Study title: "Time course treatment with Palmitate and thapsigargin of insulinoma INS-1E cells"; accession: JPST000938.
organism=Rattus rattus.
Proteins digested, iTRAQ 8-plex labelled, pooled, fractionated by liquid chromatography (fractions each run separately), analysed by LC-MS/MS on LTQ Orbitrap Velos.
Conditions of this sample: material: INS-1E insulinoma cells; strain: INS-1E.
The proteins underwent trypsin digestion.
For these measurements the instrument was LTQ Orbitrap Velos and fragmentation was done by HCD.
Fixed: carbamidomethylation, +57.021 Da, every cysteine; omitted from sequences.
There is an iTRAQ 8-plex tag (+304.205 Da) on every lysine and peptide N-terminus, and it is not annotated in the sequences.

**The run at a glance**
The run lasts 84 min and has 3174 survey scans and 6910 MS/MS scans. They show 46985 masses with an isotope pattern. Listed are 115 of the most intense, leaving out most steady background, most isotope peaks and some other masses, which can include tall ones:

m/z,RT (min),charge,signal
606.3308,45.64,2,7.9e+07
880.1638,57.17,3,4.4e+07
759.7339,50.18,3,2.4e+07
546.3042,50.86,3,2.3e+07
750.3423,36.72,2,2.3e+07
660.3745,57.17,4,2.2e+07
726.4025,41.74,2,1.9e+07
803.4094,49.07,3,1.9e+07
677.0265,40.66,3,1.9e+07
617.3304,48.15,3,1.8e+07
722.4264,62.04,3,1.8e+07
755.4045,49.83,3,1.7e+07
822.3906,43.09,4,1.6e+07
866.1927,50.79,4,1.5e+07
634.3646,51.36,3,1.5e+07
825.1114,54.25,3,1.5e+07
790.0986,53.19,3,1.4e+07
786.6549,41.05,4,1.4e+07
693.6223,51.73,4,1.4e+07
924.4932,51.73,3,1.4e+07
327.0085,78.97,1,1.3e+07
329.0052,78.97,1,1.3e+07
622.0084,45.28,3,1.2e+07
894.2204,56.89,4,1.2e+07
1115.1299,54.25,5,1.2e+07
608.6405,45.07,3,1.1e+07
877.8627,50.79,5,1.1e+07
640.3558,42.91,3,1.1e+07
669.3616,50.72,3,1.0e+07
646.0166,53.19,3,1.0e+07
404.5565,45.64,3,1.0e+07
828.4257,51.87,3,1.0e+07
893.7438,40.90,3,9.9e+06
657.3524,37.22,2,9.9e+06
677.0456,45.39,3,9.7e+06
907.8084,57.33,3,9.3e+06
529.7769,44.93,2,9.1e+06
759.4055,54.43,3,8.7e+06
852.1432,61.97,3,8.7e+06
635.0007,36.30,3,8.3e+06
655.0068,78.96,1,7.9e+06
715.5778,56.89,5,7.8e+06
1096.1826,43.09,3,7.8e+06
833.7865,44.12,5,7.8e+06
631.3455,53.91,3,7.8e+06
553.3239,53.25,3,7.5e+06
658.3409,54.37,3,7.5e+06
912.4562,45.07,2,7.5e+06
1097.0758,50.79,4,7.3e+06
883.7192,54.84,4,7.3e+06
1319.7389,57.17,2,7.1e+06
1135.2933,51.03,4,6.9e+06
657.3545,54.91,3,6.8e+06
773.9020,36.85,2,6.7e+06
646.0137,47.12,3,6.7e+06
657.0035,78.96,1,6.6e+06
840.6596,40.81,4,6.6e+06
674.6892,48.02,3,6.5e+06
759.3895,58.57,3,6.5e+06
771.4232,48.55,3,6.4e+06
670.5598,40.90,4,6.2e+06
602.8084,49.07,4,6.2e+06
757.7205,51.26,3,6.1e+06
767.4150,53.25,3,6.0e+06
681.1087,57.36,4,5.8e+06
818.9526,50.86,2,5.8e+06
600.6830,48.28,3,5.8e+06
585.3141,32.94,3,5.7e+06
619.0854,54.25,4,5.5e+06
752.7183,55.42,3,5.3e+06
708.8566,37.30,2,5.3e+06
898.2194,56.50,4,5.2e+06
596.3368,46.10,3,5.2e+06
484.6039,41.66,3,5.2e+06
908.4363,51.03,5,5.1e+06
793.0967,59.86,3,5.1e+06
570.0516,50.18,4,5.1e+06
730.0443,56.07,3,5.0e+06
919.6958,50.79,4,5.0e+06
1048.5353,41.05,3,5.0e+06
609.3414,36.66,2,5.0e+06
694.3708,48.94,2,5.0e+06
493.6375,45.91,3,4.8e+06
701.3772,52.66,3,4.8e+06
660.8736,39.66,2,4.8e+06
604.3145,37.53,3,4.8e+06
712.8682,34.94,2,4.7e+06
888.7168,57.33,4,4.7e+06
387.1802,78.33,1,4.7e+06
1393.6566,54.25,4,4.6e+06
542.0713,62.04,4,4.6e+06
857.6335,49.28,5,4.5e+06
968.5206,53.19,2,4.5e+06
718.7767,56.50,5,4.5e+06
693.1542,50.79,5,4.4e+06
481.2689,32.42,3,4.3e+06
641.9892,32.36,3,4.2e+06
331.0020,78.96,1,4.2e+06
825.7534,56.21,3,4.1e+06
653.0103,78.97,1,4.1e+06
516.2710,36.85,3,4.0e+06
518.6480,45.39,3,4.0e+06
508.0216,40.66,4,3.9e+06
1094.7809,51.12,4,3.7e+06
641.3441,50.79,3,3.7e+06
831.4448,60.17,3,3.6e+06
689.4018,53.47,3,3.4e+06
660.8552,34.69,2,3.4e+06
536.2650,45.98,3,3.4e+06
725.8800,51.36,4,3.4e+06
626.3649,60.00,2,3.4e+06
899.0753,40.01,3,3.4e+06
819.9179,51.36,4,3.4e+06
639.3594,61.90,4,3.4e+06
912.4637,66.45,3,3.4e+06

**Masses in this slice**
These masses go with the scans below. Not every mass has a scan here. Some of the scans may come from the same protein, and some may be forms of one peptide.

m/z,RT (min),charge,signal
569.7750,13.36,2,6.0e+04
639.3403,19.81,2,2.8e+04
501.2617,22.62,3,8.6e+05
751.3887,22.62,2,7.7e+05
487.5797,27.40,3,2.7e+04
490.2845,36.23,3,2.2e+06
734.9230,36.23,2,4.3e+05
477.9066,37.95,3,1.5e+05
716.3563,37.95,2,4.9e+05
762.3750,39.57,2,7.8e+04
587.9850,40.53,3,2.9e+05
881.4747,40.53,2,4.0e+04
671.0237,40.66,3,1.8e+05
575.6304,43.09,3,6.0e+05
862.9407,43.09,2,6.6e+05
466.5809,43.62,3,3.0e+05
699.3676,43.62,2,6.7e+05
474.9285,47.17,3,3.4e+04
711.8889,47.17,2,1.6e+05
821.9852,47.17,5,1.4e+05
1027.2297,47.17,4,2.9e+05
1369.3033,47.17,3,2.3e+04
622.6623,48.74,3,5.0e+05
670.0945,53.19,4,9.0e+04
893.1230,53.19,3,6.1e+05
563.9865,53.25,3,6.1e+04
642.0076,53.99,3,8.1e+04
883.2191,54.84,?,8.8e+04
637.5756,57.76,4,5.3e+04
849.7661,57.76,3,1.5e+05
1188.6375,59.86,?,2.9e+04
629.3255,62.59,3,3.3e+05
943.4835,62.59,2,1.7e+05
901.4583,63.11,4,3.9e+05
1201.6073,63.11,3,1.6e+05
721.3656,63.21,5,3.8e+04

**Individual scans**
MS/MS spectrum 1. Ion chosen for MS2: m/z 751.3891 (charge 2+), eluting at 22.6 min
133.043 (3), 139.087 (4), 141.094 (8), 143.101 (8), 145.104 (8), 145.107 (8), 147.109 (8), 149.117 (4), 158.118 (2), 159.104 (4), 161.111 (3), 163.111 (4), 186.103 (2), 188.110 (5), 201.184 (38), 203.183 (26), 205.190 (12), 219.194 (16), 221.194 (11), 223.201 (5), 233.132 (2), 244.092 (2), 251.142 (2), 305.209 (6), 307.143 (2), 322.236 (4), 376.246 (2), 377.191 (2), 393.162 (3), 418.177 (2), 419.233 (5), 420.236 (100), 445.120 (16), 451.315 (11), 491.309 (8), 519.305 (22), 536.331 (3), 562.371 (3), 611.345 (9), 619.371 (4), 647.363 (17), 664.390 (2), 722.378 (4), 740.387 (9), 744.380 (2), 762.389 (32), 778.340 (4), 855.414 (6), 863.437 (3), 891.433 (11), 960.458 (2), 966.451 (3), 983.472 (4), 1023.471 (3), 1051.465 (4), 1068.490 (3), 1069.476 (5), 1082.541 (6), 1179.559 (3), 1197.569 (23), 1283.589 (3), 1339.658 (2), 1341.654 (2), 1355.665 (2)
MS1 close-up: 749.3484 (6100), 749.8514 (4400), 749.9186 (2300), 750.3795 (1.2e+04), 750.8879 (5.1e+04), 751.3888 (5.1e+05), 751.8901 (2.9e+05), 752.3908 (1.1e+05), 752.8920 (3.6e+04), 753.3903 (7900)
Identified fragments: y1 451.315, y2 611.345, y3 740.387, y4 855.414, y5 983.472, y6 1082.541, b1 420.236, b2 519.305, b3 647.363, b4 762.389, b5 891.433, b6 1051.465, y3-H2O 722.378, y5-NH3 966.451, b4-H2O 744.380, a2 491.309, a3 619.371, a5 863.437, a6 1023.471, QD internal 244.092, C(cam) immonium 133.043, cleaved tag 305.209
Best match: DVQDECK - high, 99%
Source protein: Oxaloacetate tautomerase FAHD1, mitochondrial (Fahd1, Q6AYQ8, Rattus norvegicus)

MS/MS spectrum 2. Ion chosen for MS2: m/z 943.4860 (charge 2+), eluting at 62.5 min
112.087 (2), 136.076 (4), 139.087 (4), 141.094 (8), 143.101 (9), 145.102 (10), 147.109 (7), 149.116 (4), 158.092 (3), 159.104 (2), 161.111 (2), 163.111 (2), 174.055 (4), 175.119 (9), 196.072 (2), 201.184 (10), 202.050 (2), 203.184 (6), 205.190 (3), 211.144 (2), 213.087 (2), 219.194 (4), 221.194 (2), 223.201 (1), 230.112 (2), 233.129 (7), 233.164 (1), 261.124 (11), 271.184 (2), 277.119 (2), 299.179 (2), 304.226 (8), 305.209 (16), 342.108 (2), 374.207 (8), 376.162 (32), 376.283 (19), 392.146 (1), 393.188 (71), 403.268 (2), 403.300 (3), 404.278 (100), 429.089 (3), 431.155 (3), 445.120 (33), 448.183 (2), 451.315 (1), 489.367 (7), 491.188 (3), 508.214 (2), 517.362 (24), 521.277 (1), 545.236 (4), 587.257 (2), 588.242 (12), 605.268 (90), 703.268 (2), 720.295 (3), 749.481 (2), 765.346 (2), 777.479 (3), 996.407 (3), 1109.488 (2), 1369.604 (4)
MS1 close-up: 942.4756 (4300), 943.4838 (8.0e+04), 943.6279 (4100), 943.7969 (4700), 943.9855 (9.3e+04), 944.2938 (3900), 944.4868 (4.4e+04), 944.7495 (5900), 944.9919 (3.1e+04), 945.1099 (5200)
Identified fragments: y1 175.119, y2 393.188, y3 508.214, y4 605.268, y5 720.295, y7 996.407, y8 1109.488, y10 1369.604, b1 404.278, b2 517.362, b4 777.479, y1-NH3 158.092, y2-NH3 376.162, y3-NH3 491.188, y4-H2O 587.257, y4-NH3 588.242, y5-NH3 703.268, a1 376.283, a2 489.367, a4 749.481, LP internal 211.144, DP internal 213.087, PY-CO internal 233.129, PY internal 261.124, FE internal 277.119, LPY internal 374.207, FED internal 392.146, PDW(+31.99) internal 431.155, PYIF internal 521.277, PYIFED internal 765.346, R-NH3 immonium 112.087, Y immonium 136.076, cleaved tag 305.209
Best match: VLPYIFEDPDW(+31.99)R - fairly high, 90%
Source protein: HID1 domain containing (Hid1, D4A0C3, Rattus norvegicus)

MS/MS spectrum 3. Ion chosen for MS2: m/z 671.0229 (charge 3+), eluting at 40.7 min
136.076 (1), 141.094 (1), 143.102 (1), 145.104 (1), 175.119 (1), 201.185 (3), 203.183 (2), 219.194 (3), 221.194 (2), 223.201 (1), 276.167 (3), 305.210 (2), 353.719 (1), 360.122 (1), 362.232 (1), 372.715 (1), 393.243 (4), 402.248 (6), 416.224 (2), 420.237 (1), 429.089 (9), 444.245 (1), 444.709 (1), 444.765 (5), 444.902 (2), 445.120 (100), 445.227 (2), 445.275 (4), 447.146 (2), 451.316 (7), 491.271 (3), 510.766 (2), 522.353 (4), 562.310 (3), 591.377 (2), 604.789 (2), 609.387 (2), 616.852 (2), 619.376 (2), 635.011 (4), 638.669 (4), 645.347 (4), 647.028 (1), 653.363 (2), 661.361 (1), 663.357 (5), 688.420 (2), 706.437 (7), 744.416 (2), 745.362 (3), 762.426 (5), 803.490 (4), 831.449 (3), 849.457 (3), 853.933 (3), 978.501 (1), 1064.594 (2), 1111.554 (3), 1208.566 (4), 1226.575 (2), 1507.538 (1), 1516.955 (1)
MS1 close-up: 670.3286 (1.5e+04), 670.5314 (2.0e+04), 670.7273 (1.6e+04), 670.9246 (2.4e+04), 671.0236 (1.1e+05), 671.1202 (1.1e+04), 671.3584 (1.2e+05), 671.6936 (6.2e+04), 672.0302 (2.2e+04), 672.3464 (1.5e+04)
Identified fragments: no ion series assigned
Best match: unidentified

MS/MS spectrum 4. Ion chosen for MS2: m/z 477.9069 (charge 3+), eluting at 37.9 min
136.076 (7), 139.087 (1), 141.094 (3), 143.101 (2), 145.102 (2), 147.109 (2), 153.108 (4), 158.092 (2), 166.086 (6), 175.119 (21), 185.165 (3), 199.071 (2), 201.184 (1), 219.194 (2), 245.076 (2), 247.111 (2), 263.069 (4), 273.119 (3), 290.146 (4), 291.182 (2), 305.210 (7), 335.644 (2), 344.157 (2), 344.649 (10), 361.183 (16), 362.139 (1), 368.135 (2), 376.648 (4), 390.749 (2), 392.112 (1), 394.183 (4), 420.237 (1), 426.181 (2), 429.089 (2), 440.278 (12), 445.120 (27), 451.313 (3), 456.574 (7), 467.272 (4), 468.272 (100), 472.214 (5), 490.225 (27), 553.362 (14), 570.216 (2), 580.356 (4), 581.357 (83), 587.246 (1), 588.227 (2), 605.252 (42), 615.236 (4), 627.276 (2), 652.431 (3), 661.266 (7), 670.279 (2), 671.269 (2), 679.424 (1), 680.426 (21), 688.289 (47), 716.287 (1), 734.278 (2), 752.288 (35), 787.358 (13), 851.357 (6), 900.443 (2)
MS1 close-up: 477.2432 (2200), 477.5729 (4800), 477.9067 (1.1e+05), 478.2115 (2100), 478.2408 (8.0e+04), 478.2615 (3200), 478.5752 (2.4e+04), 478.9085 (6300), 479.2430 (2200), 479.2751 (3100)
Identified fragments: y1 175.119, y2 290.146, y3 361.183, y4 490.225, y5 605.252, y6 752.288, y6^2 376.648, y7 851.357, y7^2 426.181, b1 468.272, b2 581.357, b3 680.426, y1-NH3 158.092, y2-NH3 273.119, y3-NH3 344.157, y4-H2O 472.214, y5-H2O 587.246, y5-NH3 588.227, y6-CH4SO 688.289, y6-H2O 734.278, y6-CH4SO^2 344.649, y6-NH3^2 368.135, y7-CH4SO 787.358, y7-CH4SO^2 394.183, y8-CH4SO 900.443, a1 440.278, a2 553.362, a3 652.431, p-CH4SO^3 456.574, DE internal 245.076, VM(+15.99) internal 247.111, M(+15.99)D internal 263.069, VM(+15.99)D internal 362.139, M(+15.99)DE internal 392.112, Y immonium 136.076, cleaved tag 305.210
Best match: YLVM(+15.99)DEADR - high, 99%
Source protein: Probable ATP-dependent RNA helicase DDX47 (Ddx47, G3V727, Rattus norvegicus)

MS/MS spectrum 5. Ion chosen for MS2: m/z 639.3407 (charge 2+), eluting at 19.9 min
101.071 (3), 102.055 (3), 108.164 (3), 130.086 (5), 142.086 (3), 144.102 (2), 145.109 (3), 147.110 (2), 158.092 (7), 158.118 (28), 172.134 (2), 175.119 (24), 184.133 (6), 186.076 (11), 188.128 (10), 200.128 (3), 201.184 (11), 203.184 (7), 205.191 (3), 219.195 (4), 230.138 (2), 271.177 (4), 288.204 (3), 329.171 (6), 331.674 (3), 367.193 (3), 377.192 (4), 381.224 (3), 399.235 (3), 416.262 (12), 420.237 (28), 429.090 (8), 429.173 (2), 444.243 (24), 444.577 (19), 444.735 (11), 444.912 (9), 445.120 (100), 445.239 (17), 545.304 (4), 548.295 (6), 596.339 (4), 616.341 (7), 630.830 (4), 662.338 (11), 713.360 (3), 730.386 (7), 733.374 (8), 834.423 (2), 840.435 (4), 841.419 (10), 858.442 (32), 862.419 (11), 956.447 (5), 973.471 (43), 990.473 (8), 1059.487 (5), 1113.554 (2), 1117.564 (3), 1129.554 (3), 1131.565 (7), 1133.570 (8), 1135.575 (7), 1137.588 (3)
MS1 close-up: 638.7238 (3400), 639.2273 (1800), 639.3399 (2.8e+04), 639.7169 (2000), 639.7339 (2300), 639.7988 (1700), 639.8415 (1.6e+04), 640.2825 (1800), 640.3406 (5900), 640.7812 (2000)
Identified fragments: y1 175.119, y2 288.204, y3 416.262, y4 545.304, y5 616.341, y6 730.386, y7 858.442, b1 420.237, b2 548.295, b3 662.338, b4 733.374, b5 862.419, b6 990.473, y1-NH3 158.092, y2-NH3 271.177, y3-NH3 399.235, y6-NH3 713.360, y7-H2O 840.435, y7-NH3 841.419, a5 834.423, p-NH3^2 630.830, Q immonium 101.071, E immonium 102.055
Best match: DQNAEQIR - high, 99%
Source protein: SEC63 homolog, protein translocation regulator (Sec63, A0A8I5ZYJ9, Rattus norvegicus)

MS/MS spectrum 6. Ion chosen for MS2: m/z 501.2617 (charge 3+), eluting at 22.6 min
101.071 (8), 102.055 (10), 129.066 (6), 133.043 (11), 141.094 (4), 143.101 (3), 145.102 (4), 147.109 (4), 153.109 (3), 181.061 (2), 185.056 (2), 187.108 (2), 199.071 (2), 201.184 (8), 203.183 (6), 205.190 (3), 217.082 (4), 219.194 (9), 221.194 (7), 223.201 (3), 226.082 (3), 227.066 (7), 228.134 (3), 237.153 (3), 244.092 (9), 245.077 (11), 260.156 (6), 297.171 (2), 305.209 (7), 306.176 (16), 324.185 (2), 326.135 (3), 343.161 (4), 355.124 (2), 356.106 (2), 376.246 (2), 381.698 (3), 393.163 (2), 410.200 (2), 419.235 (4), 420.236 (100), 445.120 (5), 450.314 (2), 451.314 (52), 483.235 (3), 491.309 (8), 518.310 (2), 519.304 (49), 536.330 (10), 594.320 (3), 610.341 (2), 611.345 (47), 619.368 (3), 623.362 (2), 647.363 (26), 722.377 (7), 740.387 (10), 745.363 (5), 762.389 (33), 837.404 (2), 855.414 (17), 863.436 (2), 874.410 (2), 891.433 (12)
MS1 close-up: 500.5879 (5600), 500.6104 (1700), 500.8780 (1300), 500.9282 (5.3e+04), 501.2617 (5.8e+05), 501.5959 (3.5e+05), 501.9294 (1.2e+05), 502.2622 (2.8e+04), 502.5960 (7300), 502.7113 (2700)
Same neutral mass as scan 1, at another charge and at about the same time. The peaks in common include that scan's b2, b3, b4, b5, y1, y2, y3 and y4.
Identified fragments: y1 451.314, y2 611.345, y2^2 306.176, y3 740.387, y4 855.414, b1 420.236, b2 519.304, b3 647.363, b4 762.389, b5 891.433, y2-NH3 594.320, y3-H2O 722.377, y4-H2O 837.404, y5-H2O^2 483.235, b4-NH3 745.363, b5-NH3 874.410, a2 491.309, a3 619.368, a5 863.436, DE-CO internal 217.082, DE-H2O internal 227.066, VQ internal 228.134, QD internal 244.092, DE internal 245.077, VQD internal 343.161, Q immonium 101.071, E immonium 102.055, C(cam) immonium 133.043, cleaved tag 305.209
Best match: DVQDECK - high, 99%
Source protein: Oxaloacetate tautomerase FAHD1, mitochondrial (Fahd1, Q6AYQ8, Rattus norvegicus)

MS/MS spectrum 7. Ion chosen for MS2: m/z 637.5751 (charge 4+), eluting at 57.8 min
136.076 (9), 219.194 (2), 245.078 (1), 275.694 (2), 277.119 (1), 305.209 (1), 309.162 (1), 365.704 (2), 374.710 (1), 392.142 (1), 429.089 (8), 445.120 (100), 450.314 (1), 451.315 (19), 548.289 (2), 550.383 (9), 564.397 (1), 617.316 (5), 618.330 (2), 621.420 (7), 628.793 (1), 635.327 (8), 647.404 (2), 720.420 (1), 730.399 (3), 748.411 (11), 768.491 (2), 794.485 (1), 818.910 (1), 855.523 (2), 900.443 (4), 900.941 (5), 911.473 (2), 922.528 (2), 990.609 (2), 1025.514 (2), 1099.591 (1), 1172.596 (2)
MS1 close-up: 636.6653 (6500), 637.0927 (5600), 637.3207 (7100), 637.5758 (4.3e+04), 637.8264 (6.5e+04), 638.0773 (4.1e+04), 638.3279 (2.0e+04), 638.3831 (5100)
Identified fragments: y1 451.315, y2 550.383, y2^2 275.694, y3 621.420, y4 768.491, y5 855.523, y7 1099.591, y12^2 818.910, y13^2 900.443, b3 548.289, b4 635.327, b5 748.411, b6 911.473, b8 1025.514, b9 1172.596, b4-H2O 617.316, b5-H2O 730.399, a5 720.420, FED internal 392.142, Y immonium 136.076, cleaved tag 305.209, b4-H2O M+1 618.330, y13^2 M+1 900.941
Best match: GGESIYGGFFEDESFAVK - high, 99%
Source protein: Peptidyl-prolyl cis-trans isomerase G (Ppig, O55035, Rattus norvegicus)

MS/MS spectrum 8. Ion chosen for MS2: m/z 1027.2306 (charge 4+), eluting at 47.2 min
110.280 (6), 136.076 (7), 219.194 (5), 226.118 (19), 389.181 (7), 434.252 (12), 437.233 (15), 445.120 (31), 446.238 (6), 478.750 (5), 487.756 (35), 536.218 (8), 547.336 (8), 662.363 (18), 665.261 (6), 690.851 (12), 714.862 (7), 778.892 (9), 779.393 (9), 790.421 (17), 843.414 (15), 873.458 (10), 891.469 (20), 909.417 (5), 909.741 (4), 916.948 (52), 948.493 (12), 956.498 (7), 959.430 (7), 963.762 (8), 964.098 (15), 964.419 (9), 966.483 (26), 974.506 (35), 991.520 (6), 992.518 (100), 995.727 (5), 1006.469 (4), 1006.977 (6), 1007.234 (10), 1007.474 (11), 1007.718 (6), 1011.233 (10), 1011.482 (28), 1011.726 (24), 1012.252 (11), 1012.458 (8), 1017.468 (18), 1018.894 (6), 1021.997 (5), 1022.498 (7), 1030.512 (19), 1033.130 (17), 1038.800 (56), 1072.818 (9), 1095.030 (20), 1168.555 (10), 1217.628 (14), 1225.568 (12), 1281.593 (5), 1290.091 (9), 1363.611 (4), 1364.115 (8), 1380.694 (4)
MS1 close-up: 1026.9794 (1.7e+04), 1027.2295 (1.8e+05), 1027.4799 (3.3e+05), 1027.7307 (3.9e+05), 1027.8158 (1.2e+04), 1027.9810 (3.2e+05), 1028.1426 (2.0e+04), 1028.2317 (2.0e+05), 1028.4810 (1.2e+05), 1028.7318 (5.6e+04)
Identified fragments: y8^2 714.862, y9^2 778.892, y10^2 843.414, y11^2 916.948, y12^2 966.483, y13^2 1030.512, y14^2 1095.030, y15^2 1168.555, y16^2 1225.568, y17^2 1290.091, y18^2 1363.611, y18^3 909.417, y19^3 963.762, y21^3 1038.800, b1 434.252, b2 547.336, b3 662.363, b4 790.421, b5 891.469, b6 992.518, b8 1217.628, b9 1380.694, y13-NH3^2 1021.997, b5-H2O 873.458, b6-H2O 974.506, p-CH4SO^4 1011.233, PQ internal 226.118, PQY internal 389.181, PQYM(+15.99) internal 536.218, PQYM(+15.99)E internal 665.261, Y immonium 136.076, y9^2 M+1 779.393, y18^3 M+1 909.741, y19^3 M+1 964.098, y19^3 M+2 964.419, p-CH4SO^4 M+1 1011.482, p-CH4SO^4 M+2 1011.726, y13-NH3^2 M+1 1022.498, y18^2 M+1 1364.115
Best match: ELDQTTPQYM(+15.99)ENM(+15.99)EQVFEQCQQFEEKR - high, 99%
Source protein: Protein kinase C and casein kinase substrate in neurons 2 protein (Pacsin2, Q9QY17, Rattus norvegicus)

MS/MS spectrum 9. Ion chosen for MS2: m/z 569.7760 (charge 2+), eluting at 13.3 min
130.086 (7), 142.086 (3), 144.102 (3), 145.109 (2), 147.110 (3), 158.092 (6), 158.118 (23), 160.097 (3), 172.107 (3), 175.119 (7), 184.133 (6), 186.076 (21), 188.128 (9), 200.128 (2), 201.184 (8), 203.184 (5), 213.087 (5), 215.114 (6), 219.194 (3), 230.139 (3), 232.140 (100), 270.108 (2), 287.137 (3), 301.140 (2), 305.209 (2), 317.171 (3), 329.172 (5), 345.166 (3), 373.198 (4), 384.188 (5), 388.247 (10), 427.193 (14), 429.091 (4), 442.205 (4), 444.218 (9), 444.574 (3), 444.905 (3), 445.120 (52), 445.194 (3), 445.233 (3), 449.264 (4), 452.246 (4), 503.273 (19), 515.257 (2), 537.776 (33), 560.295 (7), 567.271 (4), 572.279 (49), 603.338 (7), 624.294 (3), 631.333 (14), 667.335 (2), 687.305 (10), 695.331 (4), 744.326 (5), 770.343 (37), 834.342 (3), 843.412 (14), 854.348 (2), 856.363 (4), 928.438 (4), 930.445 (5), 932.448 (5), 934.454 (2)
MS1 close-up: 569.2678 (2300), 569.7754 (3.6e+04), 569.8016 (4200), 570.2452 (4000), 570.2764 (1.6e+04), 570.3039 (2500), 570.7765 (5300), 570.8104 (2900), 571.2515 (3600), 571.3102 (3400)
Identified fragments: y1 175.119, y2 232.140, y4 444.218, y5 515.257, y6 572.279, y7 687.305, b1 452.246, b2 567.271, b3 624.294, b4 695.331, y1-NH3 158.092, y2-NH3 215.114, y4-NH3 427.193, b2-CH4SO 503.273, b3-CH4SO 560.295, b4-CH4SO 631.333, b6-CH4SO 843.412, a4 667.335, p-CH4SO^2 537.776, PDG internal 270.108, cleaved tag 305.209
Best match: M(+15.99)DGAPDGR - high, 99%
Source protein: SWI/SNF related, matrix associated, actin dependent regulator of chromatin, subfamily a, member 5 (Smarca5, A0A8I5ZQQ5, Rattus norvegicus)

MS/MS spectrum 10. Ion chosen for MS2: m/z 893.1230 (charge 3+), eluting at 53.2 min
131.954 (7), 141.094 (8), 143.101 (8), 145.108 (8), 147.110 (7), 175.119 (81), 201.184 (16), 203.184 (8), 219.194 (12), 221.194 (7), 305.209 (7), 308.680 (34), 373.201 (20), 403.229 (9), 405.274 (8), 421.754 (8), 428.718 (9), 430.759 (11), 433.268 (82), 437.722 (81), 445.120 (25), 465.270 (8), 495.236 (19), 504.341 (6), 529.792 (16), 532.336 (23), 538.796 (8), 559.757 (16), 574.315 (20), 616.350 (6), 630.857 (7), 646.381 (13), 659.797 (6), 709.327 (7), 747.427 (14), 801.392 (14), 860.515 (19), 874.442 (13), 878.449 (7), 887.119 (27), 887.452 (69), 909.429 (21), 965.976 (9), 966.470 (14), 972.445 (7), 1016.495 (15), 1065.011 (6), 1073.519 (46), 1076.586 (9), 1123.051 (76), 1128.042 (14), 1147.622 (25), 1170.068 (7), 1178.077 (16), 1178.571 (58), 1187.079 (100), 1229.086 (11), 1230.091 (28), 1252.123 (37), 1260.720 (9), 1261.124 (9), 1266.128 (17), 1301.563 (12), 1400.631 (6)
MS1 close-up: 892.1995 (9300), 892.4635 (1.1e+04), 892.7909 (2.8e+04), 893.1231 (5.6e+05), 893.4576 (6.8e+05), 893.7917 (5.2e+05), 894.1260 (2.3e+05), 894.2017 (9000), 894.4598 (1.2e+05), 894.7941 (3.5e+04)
Identified fragments: y1 175.119, y3 403.229, y5 616.350, y5^2 308.680, y6^2 373.201, y7 874.442, y7^2 437.722, y8^2 495.236, y9^2 559.757, y11^2 659.797, y12^2 709.327, y14^2 801.392, y16^2 909.429, y17^2 965.976, y18^2 1016.495, y19^2 1073.519, y20^2 1123.051, b1 433.268, b2 532.336, b3 646.381, b4 747.427, b5 860.515, b7 1076.586, b8 1147.622, b9 1260.720, b20^2 1252.123, y7-H2O^2 428.718, y8-NH3 972.445, y11-NH3 1301.563, y12-NH3 1400.631, y19-NH3^2 1065.011, a1 405.274, a2 504.341, p-H2O^3 887.119, p-NH3^3 887.452, cleaved tag 305.209, y17^2 M+1 966.470
Best match: QVNTISEAIVAEEDEEGRLDR - high, 99%
Source protein: Zinc finger protein 830 (Znf830, Q3MHS2, Rattus norvegicus)

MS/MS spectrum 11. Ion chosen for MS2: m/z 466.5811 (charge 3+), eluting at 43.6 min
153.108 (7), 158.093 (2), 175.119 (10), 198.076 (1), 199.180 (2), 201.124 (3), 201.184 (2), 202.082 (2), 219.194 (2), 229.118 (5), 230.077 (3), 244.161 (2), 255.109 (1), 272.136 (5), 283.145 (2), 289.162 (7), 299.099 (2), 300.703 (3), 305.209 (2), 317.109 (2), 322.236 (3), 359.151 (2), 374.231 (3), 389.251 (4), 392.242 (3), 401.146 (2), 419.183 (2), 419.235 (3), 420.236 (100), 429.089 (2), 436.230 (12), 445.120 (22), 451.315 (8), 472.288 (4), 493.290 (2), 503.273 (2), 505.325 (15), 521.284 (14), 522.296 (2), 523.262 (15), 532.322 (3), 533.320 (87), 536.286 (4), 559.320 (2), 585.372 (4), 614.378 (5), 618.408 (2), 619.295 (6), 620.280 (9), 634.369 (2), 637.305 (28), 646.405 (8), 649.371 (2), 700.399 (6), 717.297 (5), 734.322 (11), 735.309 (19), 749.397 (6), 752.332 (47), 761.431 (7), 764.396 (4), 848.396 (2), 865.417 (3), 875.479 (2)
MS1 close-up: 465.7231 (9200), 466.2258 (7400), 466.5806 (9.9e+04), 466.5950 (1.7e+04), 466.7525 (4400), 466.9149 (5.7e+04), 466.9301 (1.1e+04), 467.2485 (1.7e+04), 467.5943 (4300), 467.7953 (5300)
Identified fragments: y1 175.119, y2 289.162, y3 436.230, y4 523.262, y5 637.305, y6 752.332, y7 865.417, b1 420.236, b2 533.320, b3 646.405, b4 761.431, b5 875.479, y1-NH3 158.093, y2-NH3 272.136, y5-H2O 619.295, y5-NH3 620.280, y6-H2O 734.322, y6-NH3 735.309, y7-NH3 848.396, a1 392.242, a2 505.325, a3 618.408, ID-CO internal 201.124, NS internal 202.082, ID internal 229.118, DN internal 230.077, DNS-H2O internal 299.099, DNS internal 317.109, cleaved tag 305.209
Best match: DLIDNSFNR - high, 99%
Source protein: pre-rRNA 2'-O-ribose RNA methyltransferase FTSJ3 (Ftsj3, Q5RJT2, Rattus norvegicus)

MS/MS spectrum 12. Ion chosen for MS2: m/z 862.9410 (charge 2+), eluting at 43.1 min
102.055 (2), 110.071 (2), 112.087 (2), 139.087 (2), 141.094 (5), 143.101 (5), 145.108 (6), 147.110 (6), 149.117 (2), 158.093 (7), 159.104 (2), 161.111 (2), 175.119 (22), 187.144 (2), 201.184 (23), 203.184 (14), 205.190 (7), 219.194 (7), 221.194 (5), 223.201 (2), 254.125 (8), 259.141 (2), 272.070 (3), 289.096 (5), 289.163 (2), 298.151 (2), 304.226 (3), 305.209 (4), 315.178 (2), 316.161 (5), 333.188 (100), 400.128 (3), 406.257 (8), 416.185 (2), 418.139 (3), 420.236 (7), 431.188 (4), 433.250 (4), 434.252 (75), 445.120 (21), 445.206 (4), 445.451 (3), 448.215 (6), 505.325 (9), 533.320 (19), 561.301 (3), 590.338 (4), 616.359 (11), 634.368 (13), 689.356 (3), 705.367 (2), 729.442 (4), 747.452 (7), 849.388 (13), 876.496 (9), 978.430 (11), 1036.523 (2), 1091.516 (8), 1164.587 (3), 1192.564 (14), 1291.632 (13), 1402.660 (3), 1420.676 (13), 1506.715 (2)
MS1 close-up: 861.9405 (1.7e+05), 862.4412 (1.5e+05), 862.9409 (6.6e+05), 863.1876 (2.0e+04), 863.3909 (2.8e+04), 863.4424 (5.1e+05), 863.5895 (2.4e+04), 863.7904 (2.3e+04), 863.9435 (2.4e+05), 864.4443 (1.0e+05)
Identified fragments: y1 175.119, y3 333.188, y4 448.215, y5 561.301, y6 689.356, y7 849.388, y8 978.430, y9 1091.516, y10 1192.564, y11 1291.632, b1 434.252, b2 533.320, b3 634.368, b4 747.452, b5 876.496, b6 1036.523, b7 1164.587, y1-NH3 158.093, y2-NH3 259.141, y3-H2O 315.178, y3-NH3 316.161, y4-NH3 431.188, b3-H2O 616.359, b4-H2O 729.442, a1 406.257, a2 505.325, CQ internal 289.096, ECQ-H2O internal 400.128, ECQ internal 418.139, E immonium 102.055, R-NH3 immonium 112.087, cleaved tag 305.209
Best match: EVTIECQIDGTR - high, 99%
Source protein: Sodium/potassium-transporting ATPase subunit beta-3 (Atp1b3, Q63377, Rattus norvegicus)

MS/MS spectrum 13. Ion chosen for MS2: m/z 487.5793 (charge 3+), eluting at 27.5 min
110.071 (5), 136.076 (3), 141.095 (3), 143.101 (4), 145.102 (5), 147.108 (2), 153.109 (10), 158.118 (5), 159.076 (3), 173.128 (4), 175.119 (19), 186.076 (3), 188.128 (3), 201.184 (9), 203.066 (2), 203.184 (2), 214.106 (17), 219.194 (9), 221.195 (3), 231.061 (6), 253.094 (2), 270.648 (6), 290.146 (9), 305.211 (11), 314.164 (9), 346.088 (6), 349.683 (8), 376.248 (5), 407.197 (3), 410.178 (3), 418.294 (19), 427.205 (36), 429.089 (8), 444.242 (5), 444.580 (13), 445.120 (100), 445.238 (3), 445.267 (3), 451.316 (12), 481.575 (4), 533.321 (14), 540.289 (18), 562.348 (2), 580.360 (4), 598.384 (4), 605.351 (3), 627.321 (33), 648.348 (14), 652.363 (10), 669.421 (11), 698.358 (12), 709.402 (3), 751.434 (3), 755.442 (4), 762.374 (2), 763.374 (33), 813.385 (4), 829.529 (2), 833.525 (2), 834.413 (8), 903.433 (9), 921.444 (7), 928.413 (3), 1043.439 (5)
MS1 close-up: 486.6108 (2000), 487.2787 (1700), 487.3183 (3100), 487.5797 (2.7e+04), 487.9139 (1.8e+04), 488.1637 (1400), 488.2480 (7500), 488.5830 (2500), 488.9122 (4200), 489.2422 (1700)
Identified fragments: y1 175.119, y2 290.146, y3 427.205, y3^2 214.106, y4 540.289, y4^2 270.648, y5 627.321, y5^2 314.164, y6 698.358, y6^2 349.683, y7 813.385, y7^2 407.197, y8 928.413, y9 1043.439, b1 418.294, b2 533.321, b3 648.348, b4 763.374, b5 834.413, b6 921.444, y3-NH3 410.178, b6-H2O 903.433, p-H2O^3 481.575, AS internal 159.076, DD-CO internal 203.066, DD internal 231.061, HD internal 253.094, DDD internal 346.088, H immonium 110.071, cleaved tag 305.211
Best match: IDDDASIHDR - high, 99%
Source protein: Protein timeless homolog (Timeless, Q9Z2Y1, Rattus norvegicus)

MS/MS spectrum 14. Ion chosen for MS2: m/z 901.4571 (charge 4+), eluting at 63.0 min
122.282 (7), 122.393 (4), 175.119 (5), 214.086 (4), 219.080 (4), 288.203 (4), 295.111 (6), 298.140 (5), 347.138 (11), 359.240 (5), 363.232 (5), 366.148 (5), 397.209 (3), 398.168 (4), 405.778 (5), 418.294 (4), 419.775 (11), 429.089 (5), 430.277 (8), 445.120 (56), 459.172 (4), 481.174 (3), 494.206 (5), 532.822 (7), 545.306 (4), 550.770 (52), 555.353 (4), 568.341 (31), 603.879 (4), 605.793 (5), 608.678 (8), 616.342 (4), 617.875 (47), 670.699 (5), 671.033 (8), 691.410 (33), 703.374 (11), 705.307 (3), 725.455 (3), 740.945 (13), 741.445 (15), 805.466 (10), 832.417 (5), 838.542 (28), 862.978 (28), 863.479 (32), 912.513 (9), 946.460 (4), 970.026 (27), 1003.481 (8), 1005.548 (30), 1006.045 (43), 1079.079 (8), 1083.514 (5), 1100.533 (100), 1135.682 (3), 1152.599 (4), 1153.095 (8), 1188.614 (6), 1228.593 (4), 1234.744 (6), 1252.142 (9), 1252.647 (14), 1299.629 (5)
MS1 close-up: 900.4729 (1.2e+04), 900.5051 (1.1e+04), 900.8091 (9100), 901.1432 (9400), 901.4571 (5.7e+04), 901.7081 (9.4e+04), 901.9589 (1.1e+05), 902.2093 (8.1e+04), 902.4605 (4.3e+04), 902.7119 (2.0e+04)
Identified fragments: y1 175.119, y2 288.203, y3 359.240, y4 430.277, y5 545.306, y6 616.342, y7 703.374, y8 832.417, y9 946.460, y10 1003.481, y11 1100.533, y11^2 550.770, y12 1228.593, y13 1299.629, b1 418.294, b2 555.353, b4 725.455, b4^2 363.232, b5 838.542, b5^2 419.775, b7^2 532.822, b8 1135.682, b8^2 568.341, b9 1234.744, b9^2 617.875, b10^2 691.410, b11^2 740.945, b12^2 805.466, b13^2 862.978, b14^2 912.513, b15^2 970.026, b16^2 1005.548, b17^2 1079.079, b18^2 1152.599, b20^2 1252.142, y11-NH3 1083.514, y12-H2O^2 605.793, M(+15.99)A internal 219.080, FM(+15.99) internal 295.111, PEA internal 298.140, M(+15.99)AQ internal 347.138, AFM(+15.99) internal 366.148, GIPE internal 397.209, PGNE internal 398.168, EDVD internal 459.172, DAFM(+15.99) internal 481.174, FM(+15.99)AQ internal 494.206, b11^2 M+1 741.445, b13^2 M+1 863.479, b16^2 M+1 1006.045, b18^2 M+1 1153.095, b20^2 M+1 1252.647
Best match: LHLGIPEAVFVEDVDAFM(+15.99)AQPGNESADAALR - high, 99%
Source protein: Prefoldin subunit 3 (Vbp1, A6KU95, Rattus norvegicus)

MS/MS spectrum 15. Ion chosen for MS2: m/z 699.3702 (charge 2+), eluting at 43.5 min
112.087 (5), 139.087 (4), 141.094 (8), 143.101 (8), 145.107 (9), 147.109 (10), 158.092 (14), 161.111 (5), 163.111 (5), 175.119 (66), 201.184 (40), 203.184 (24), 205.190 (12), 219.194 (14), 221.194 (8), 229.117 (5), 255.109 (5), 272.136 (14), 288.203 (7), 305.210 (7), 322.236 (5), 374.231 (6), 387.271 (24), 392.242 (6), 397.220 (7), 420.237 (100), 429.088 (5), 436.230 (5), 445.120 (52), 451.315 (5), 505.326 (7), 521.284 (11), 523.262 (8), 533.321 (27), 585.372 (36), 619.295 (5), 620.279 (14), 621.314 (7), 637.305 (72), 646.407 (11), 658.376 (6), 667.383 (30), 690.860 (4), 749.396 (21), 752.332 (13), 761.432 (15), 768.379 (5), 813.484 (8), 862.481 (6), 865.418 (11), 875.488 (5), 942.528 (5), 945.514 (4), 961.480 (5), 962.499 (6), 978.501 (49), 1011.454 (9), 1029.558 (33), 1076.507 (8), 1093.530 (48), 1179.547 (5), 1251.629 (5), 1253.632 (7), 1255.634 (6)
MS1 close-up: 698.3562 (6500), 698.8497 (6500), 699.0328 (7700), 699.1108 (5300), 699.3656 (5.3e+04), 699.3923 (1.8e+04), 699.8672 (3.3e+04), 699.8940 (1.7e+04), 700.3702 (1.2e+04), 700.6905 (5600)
Same neutral mass as scan 11, in a different charge state and at about the same time. Recurring here: scan 11's b3, b4, y1, y3, y4, y5, y6 and y7.
Identified fragments: y1 175.119, y3 436.230, y4 523.262, y5 637.305, y6 752.332, y7 865.418, y8 978.501, b1 420.237, b2 533.321, b3 646.407, b4 761.432, b6 962.499, y1-NH3 158.092, y2-NH3 272.136, y5-H2O 619.295, y5-NH3 620.279, y8-NH3 961.480, a1 392.242, a2 505.326, p-NH3^2 690.860, ID internal 229.117, R-NH3 immonium 112.087, cleaved tag 305.210
Best match: DLIDNSFNR - high, 99%
Source protein: pre-rRNA 2'-O-ribose RNA methyltransferase FTSJ3 (Ftsj3, Q5RJT2, Rattus norvegicus)

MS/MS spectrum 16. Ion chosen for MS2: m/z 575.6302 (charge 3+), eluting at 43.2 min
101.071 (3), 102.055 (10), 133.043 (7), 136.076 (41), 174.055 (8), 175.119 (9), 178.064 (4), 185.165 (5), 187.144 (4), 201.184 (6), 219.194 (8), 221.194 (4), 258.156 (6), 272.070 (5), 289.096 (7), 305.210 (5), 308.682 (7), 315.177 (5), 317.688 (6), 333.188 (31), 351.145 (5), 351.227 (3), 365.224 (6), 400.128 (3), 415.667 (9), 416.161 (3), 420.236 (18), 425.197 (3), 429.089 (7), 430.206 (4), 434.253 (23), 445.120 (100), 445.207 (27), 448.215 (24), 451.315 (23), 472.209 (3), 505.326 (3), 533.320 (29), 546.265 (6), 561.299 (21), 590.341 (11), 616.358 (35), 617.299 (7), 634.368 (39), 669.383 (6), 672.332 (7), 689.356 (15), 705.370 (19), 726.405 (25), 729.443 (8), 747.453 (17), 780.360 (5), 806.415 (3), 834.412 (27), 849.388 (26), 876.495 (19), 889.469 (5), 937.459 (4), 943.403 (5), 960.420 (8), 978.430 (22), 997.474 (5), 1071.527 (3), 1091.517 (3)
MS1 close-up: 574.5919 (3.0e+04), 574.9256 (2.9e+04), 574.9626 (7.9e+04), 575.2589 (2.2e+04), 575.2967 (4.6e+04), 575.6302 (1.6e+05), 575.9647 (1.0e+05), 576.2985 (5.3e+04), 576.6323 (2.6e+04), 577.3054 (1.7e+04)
The same neutral mass as scan 12, in a different charge state and at about the same time. Shared peaks include scan 12's y1, y3, y4, y5, y6, y7, y8 and y9.
Identified fragments: y1 175.119, y3 333.188, y4 448.215, y5 561.299, y6 689.356, y7 849.388, y7^2 425.197, y8 978.430, y9 1091.517, y9^2 546.265, b1 434.253, b2 533.320, b3 634.368, b4 747.453, b5 876.495, y2-H2O 258.156, y3-H2O 315.177, y4-H2O 430.206, y6-NH3 672.332, y8-H2O 960.420, b3-H2O 616.358, b4-H2O 729.443, a2 505.326, CQ internal 289.096, Q immonium 101.071, E immonium 102.055, C(cam) immonium 133.043, cleaved tag 305.210
Best match: EVTIECQIDGTR - high, 99%
Source protein: Sodium/potassium-transporting ATPase subunit beta-3 (Atp1b3, Q63377, Rattus norvegicus)

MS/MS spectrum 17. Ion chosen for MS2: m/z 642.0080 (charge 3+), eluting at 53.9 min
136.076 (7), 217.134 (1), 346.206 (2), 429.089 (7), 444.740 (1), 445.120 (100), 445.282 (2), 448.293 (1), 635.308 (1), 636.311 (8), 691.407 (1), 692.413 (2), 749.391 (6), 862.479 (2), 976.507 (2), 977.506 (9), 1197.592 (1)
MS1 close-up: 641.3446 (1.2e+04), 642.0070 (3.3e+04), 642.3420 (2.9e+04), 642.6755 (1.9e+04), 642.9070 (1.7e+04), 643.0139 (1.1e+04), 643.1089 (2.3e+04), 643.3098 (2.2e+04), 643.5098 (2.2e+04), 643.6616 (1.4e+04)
Identified fragments: no ion series assigned
Best match: unknown

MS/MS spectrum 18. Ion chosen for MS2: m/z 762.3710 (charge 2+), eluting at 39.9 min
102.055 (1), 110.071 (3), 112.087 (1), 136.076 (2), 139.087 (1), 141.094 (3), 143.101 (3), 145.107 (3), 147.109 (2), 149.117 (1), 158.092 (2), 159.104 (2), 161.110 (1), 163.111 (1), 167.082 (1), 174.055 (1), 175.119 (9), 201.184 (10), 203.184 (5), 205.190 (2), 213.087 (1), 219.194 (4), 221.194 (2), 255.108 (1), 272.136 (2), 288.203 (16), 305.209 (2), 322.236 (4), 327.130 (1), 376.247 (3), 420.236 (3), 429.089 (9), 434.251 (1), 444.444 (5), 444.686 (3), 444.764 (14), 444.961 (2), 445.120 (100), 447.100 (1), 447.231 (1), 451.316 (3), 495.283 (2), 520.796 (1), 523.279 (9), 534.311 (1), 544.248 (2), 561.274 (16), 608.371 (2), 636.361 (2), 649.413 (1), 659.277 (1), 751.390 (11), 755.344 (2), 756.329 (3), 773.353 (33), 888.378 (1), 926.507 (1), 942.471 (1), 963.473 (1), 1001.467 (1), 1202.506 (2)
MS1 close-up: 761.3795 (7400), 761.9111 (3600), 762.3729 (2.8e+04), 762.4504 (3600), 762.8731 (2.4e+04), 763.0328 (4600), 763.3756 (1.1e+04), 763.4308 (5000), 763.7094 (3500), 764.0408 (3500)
Identified fragments: y1 175.119, y4 447.231, y5 561.274, y7 773.353, y8 888.378, y8^2 444.686, y9 1001.467, b1 523.279, b2 636.361, b3 751.390, b5 963.473, y1-NH3 158.092, y2-NH3 272.136, y5-NH3 544.248, y6-NH3 659.277, y7-H2O 755.344, y7-NH3 756.329, a1 495.283, a2 608.371, PDN internal 327.130, R-NH3 immonium 112.087, cleaved tag 305.209
Best match: W(+31.99)LDPDNSANR - fairly high, 90%
Source protein: Ecdysoneless cell cycle regulator (Ecd, D3ZA55, Rattus norvegicus)

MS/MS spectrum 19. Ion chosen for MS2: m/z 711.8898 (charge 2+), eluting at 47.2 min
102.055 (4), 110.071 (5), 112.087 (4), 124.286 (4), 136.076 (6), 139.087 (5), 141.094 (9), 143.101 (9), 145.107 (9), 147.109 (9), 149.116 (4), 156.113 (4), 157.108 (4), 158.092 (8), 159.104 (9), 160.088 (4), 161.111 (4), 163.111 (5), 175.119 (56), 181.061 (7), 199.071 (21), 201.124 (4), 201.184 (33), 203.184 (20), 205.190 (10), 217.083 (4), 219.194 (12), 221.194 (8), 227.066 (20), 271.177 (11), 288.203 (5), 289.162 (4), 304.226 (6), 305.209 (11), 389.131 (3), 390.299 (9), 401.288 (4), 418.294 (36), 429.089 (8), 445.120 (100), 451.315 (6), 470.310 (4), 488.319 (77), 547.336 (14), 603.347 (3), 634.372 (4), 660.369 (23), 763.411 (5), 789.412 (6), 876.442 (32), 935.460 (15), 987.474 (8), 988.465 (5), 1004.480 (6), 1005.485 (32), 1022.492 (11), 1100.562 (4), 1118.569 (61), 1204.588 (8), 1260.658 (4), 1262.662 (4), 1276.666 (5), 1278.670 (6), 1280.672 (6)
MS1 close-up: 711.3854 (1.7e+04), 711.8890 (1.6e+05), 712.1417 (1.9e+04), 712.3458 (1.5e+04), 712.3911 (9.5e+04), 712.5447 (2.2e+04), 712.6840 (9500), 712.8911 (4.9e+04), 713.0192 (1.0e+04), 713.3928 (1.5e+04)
Identified fragments: y1 175.119, y2 288.203, y3 401.288, y4 488.319, y5 603.347, y6 660.369, y7 789.412, y8 876.442, y9 1005.485, b1 418.294, b2 547.336, b3 634.372, b4 763.411, b6 935.460, b7 1022.492, y1-H2O 157.108, y1-NH3 158.092, y2-NH3 271.177, y4-H2O 470.310, y9-H2O 987.474, y9-NH3 988.465, b7-H2O 1004.480, a1 390.299, ES-H2O internal 199.071, SL internal 201.124, ES internal 217.083, SEGD internal 389.131, E immonium 102.055, R-NH3 immonium 112.087, cleaved tag 305.209
Best match: LESEGDSLLR - high, 99%
Source protein: Protein transport protein Sec31A (Sec31a, Q9Z2Q1, Rattus norvegicus)

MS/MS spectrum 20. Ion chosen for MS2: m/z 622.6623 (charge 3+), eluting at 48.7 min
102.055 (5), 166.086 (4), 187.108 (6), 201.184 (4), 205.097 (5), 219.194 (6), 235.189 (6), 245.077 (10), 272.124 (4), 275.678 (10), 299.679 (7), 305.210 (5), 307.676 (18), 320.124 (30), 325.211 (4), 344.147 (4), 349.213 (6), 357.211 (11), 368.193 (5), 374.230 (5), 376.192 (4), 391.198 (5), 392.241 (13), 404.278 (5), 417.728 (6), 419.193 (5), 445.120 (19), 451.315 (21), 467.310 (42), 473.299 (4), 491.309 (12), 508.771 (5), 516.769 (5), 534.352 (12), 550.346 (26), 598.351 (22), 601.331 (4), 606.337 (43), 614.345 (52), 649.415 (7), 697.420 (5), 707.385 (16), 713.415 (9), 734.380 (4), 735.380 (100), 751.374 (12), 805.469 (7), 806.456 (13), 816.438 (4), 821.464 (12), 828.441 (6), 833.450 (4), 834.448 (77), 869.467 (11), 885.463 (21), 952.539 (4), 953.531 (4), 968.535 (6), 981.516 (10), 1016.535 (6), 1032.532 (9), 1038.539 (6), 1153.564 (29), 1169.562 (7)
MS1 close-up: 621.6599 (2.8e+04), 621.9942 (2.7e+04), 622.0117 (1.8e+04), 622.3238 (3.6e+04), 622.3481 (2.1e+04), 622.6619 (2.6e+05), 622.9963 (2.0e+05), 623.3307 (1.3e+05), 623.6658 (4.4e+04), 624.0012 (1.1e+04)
Identified fragments: y1 451.315, y2 614.345, y2^2 307.676, y3 713.415, y3^2 357.211, y4 828.441, y5 885.463, y6 1032.532, y6^2 516.769, b1 392.241, b2 491.309, b3 606.337, b4 735.380, b5 834.448, b6 981.516, b7 1038.539, b8 1153.564, b2-H2O 473.299, b5-H2O 816.438, a4 707.385, a5 806.456, a6 953.531, FG internal 205.097, DE internal 245.077, GDV internal 272.124, FGD internal 320.124, VDE internal 344.147, EVF internal 376.192, VFGD internal 419.193, E immonium 102.055, cleaved tag 305.210
Best match: SVDEVFGDVM(+31.99)K - fairly high, 90%
Source protein: UMP-CMP kinase (Cmpk1, Q4KM73, Rattus norvegicus)

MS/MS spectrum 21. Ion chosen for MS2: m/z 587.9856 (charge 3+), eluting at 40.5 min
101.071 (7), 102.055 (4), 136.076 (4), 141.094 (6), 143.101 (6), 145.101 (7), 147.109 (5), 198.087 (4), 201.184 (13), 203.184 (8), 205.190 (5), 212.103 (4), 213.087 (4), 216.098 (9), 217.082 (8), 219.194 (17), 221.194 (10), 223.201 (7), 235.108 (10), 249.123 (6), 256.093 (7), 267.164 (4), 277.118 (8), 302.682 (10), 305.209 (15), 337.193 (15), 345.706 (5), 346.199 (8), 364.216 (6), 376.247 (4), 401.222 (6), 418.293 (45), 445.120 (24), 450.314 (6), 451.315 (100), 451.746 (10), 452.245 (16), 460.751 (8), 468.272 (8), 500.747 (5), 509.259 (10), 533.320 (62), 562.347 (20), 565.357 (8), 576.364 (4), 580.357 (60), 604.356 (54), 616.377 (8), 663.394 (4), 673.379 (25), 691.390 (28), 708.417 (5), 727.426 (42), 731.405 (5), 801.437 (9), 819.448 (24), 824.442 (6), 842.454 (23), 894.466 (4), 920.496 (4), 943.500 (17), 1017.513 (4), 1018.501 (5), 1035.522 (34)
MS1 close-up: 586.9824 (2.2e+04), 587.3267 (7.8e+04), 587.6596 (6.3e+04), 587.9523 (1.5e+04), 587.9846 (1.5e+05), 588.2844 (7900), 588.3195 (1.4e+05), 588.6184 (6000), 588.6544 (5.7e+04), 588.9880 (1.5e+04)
Identified fragments: y1 451.315, y2 580.357, y3 727.426, y3^2 364.216, y4 842.454, y5 943.500, b1 418.293, b2 533.320, b3 604.356, b4 691.390, b5 819.448, b6 920.496, b7 1035.522, y2-H2O 562.347, y4-H2O 824.442, b4-H2O 673.379, b5-H2O 801.437, b7-H2O 1017.513, b7-NH3 1018.501, a3 576.364, a4 663.394, SQ-H2O internal 198.087, SQ internal 216.098, TD internal 217.082, FE-CO internal 249.123, FE internal 277.118, Q immonium 101.071, E immonium 102.055, cleaved tag 305.209
Best match: IDASQTDFEK - high, 99%
Source protein: Protein transport protein Sec31A (Sec31a, Q9Z2Q1, Rattus norvegicus)

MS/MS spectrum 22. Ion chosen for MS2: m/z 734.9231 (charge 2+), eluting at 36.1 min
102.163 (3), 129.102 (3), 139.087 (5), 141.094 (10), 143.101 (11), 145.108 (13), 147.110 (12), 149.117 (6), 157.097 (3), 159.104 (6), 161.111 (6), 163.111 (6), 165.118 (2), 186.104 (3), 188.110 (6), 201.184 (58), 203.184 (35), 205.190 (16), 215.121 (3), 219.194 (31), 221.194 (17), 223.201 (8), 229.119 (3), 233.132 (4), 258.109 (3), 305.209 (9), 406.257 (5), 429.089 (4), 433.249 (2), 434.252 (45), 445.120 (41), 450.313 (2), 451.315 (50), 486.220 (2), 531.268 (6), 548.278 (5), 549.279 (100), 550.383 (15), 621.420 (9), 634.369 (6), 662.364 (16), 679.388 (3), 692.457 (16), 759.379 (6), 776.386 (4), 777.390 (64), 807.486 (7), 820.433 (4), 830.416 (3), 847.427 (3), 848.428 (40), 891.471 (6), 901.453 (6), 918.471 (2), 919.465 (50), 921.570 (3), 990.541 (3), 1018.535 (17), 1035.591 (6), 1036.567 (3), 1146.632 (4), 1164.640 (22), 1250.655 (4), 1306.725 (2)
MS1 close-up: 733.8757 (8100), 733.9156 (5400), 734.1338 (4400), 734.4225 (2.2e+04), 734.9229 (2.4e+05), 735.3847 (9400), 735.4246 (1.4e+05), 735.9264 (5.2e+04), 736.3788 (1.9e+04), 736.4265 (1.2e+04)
Identified fragments: y1 451.315, y2 550.383, y3 621.420, y4 692.457, y5 807.486, y7 1035.591, b1 434.252, b2 549.279, b3 662.364, b4 777.390, b5 848.428, b6 919.465, b7 1018.535, b2-H2O 531.268, b4-H2O 759.379, b5-H2O 830.416, b6-H2O 901.453, a1 406.257, a3 634.369, a5 820.433, a6 891.471, a7 990.541, DI internal 229.119, DAA internal 258.109, cleaved tag 305.209
Best match: EDIDAAVK - high, 99%
Source protein: Bifunctional glutamate/proline--tRNA ligase (Eprs1, A0A8I6GJ92, Rattus norvegicus)

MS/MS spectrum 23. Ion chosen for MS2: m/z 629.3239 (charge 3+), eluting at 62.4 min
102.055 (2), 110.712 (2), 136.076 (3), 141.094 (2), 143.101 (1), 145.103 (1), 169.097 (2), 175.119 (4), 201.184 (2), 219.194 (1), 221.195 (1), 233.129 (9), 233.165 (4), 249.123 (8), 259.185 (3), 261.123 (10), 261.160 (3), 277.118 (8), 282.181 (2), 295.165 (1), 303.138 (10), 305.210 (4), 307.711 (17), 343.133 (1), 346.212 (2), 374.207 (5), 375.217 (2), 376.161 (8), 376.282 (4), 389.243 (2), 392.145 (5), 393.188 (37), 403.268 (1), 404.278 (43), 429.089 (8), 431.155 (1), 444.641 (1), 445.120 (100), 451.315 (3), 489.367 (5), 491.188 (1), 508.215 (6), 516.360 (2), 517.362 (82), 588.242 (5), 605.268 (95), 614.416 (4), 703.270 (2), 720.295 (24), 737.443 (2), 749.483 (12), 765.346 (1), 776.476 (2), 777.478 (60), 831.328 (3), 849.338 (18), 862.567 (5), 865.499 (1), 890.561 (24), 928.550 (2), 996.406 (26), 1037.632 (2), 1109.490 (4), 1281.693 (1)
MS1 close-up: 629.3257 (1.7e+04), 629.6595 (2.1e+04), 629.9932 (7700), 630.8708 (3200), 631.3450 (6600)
Same neutral mass as scan 2, in a different charge state and at about the same time. Shared peaks include that scan's b4, y1, y2, y3, y4, y5, y7 and y8.
Identified fragments: y1 175.119, y2 393.188, y3 508.215, y4 605.268, y4^2 303.138, y5 720.295, y6 849.338, y7 996.406, y8 1109.490, b1 404.278, b2 517.362, b3 614.416, b4 777.478, b5 890.561, b6 1037.632, b8 1281.693, y2-NH3 376.161, y3-NH3 491.188, y4-NH3 588.242, y5-NH3 703.270, y6-H2O 831.328, a1 376.282, a2 489.367, a4 749.483, a5 862.567, PY-CO internal 233.129, IF-CO internal 233.165, FE-CO internal 249.123, PY internal 261.123, IF internal 261.160, FE internal 277.118, LPY internal 374.207, FED internal 392.145, PDW(+31.99) internal 431.155, PYIFED internal 765.346, E immonium 102.055, Y immonium 136.076, cleaved tag 305.210, LPY internal M+1 375.217
Best match: VLPYIFEDPDW(+31.99)R - fairly high, 90%
Source protein: HID1 domain containing (Hid1, D4A0C3, Rattus norvegicus)

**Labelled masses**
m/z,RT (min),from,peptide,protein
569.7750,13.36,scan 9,M(+15.99)DGAPDGR,Smarca5
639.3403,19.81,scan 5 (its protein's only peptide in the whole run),DQNAEQIR,Sec63 (rests on one peptide)
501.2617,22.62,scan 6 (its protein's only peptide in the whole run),DVQDECK,Fahd1 (rests on one peptide)
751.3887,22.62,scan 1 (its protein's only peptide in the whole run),DVQDECK,Fahd1 (rests on one peptide)
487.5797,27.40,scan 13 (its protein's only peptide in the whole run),IDDDASIHDR,Timeless (rests on one peptide)
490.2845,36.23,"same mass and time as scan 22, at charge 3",EDIDAAVK,Eprs1
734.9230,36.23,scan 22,EDIDAAVK,Eprs1
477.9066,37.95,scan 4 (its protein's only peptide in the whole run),YLVM(+15.99)DEADR,Ddx47 (rests on one peptide)
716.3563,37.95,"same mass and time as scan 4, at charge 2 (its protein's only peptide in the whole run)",YLVM(+15.99)DEADR,Ddx47 (rests on one peptide)
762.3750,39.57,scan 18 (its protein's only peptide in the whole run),W(+31.99)LDPDNSANR,Ecd (rests on one peptide)
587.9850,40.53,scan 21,IDASQTDFEK,Sec31a
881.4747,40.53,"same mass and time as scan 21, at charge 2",IDASQTDFEK,Sec31a
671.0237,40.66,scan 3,not assigned,-
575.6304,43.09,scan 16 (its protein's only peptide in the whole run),EVTIECQIDGTR,Atp1b3 (rests on one peptide)
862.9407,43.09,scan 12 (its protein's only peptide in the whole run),EVTIECQIDGTR,Atp1b3 (rests on one peptide)
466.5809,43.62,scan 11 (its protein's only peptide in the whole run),DLIDNSFNR,Ftsj3 (rests on one peptide)
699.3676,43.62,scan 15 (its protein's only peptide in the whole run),DLIDNSFNR,Ftsj3 (rests on one peptide)
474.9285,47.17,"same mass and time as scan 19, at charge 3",LESEGDSLLR,Sec31a
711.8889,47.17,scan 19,LESEGDSLLR,Sec31a
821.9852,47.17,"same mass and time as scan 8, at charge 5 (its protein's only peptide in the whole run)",ELDQTTPQYM(+15.99)ENM(+15.99)EQVFEQCQQFEEKR,Pacsin2 (rests on one peptide)
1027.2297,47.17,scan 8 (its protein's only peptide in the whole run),ELDQTTPQYM(+15.99)ENM(+15.99)EQVFEQCQQFEEKR,Pacsin2 (rests on one peptide)
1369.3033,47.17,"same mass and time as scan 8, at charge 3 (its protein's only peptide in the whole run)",ELDQTTPQYM(+15.99)ENM(+15.99)EQVFEQCQQFEEKR,Pacsin2 (rests on one peptide)
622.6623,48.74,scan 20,SVDEVFGDVM(+31.99)K,Cmpk1
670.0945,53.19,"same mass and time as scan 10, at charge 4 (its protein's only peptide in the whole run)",QVNTISEAIVAEEDEEGRLDR,Znf830 (rests on one peptide)
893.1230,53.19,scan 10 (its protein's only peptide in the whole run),QVNTISEAIVAEEDEEGRLDR,Znf830 (rests on one peptide)
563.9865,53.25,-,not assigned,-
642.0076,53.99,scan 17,not assigned,-
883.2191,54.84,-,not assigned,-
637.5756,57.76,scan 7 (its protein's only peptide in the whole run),GGESIYGGFFEDESFAVK,Ppig (rests on one peptide)
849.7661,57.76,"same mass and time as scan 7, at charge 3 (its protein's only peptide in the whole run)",GGESIYGGFFEDESFAVK,Ppig (rests on one peptide)
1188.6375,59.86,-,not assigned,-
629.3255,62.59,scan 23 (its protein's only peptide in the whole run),VLPYIFEDPDW(+31.99)R,Hid1 (rests on one peptide)
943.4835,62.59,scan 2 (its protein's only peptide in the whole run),VLPYIFEDPDW(+31.99)R,Hid1 (rests on one peptide)
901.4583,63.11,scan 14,LHLGIPEAVFVEDVDAFM(+15.99)AQPGNESADAALR,Vbp1
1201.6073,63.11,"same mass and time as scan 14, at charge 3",LHLGIPEAVFVEDVDAFM(+15.99)AQPGNESADAALR,Vbp1
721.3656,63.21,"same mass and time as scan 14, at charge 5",LHLGIPEAVFVEDVDAFM(+15.99)AQPGNESADAALR,Vbp1

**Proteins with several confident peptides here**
- Scans 19 and 21: 2 peptides of Protein transport protein Sec31A (Sec31a, Q9Z2Q1, Rattus norvegicus). These scans cover residues 461-470 and 676-685 of its 1249 residues.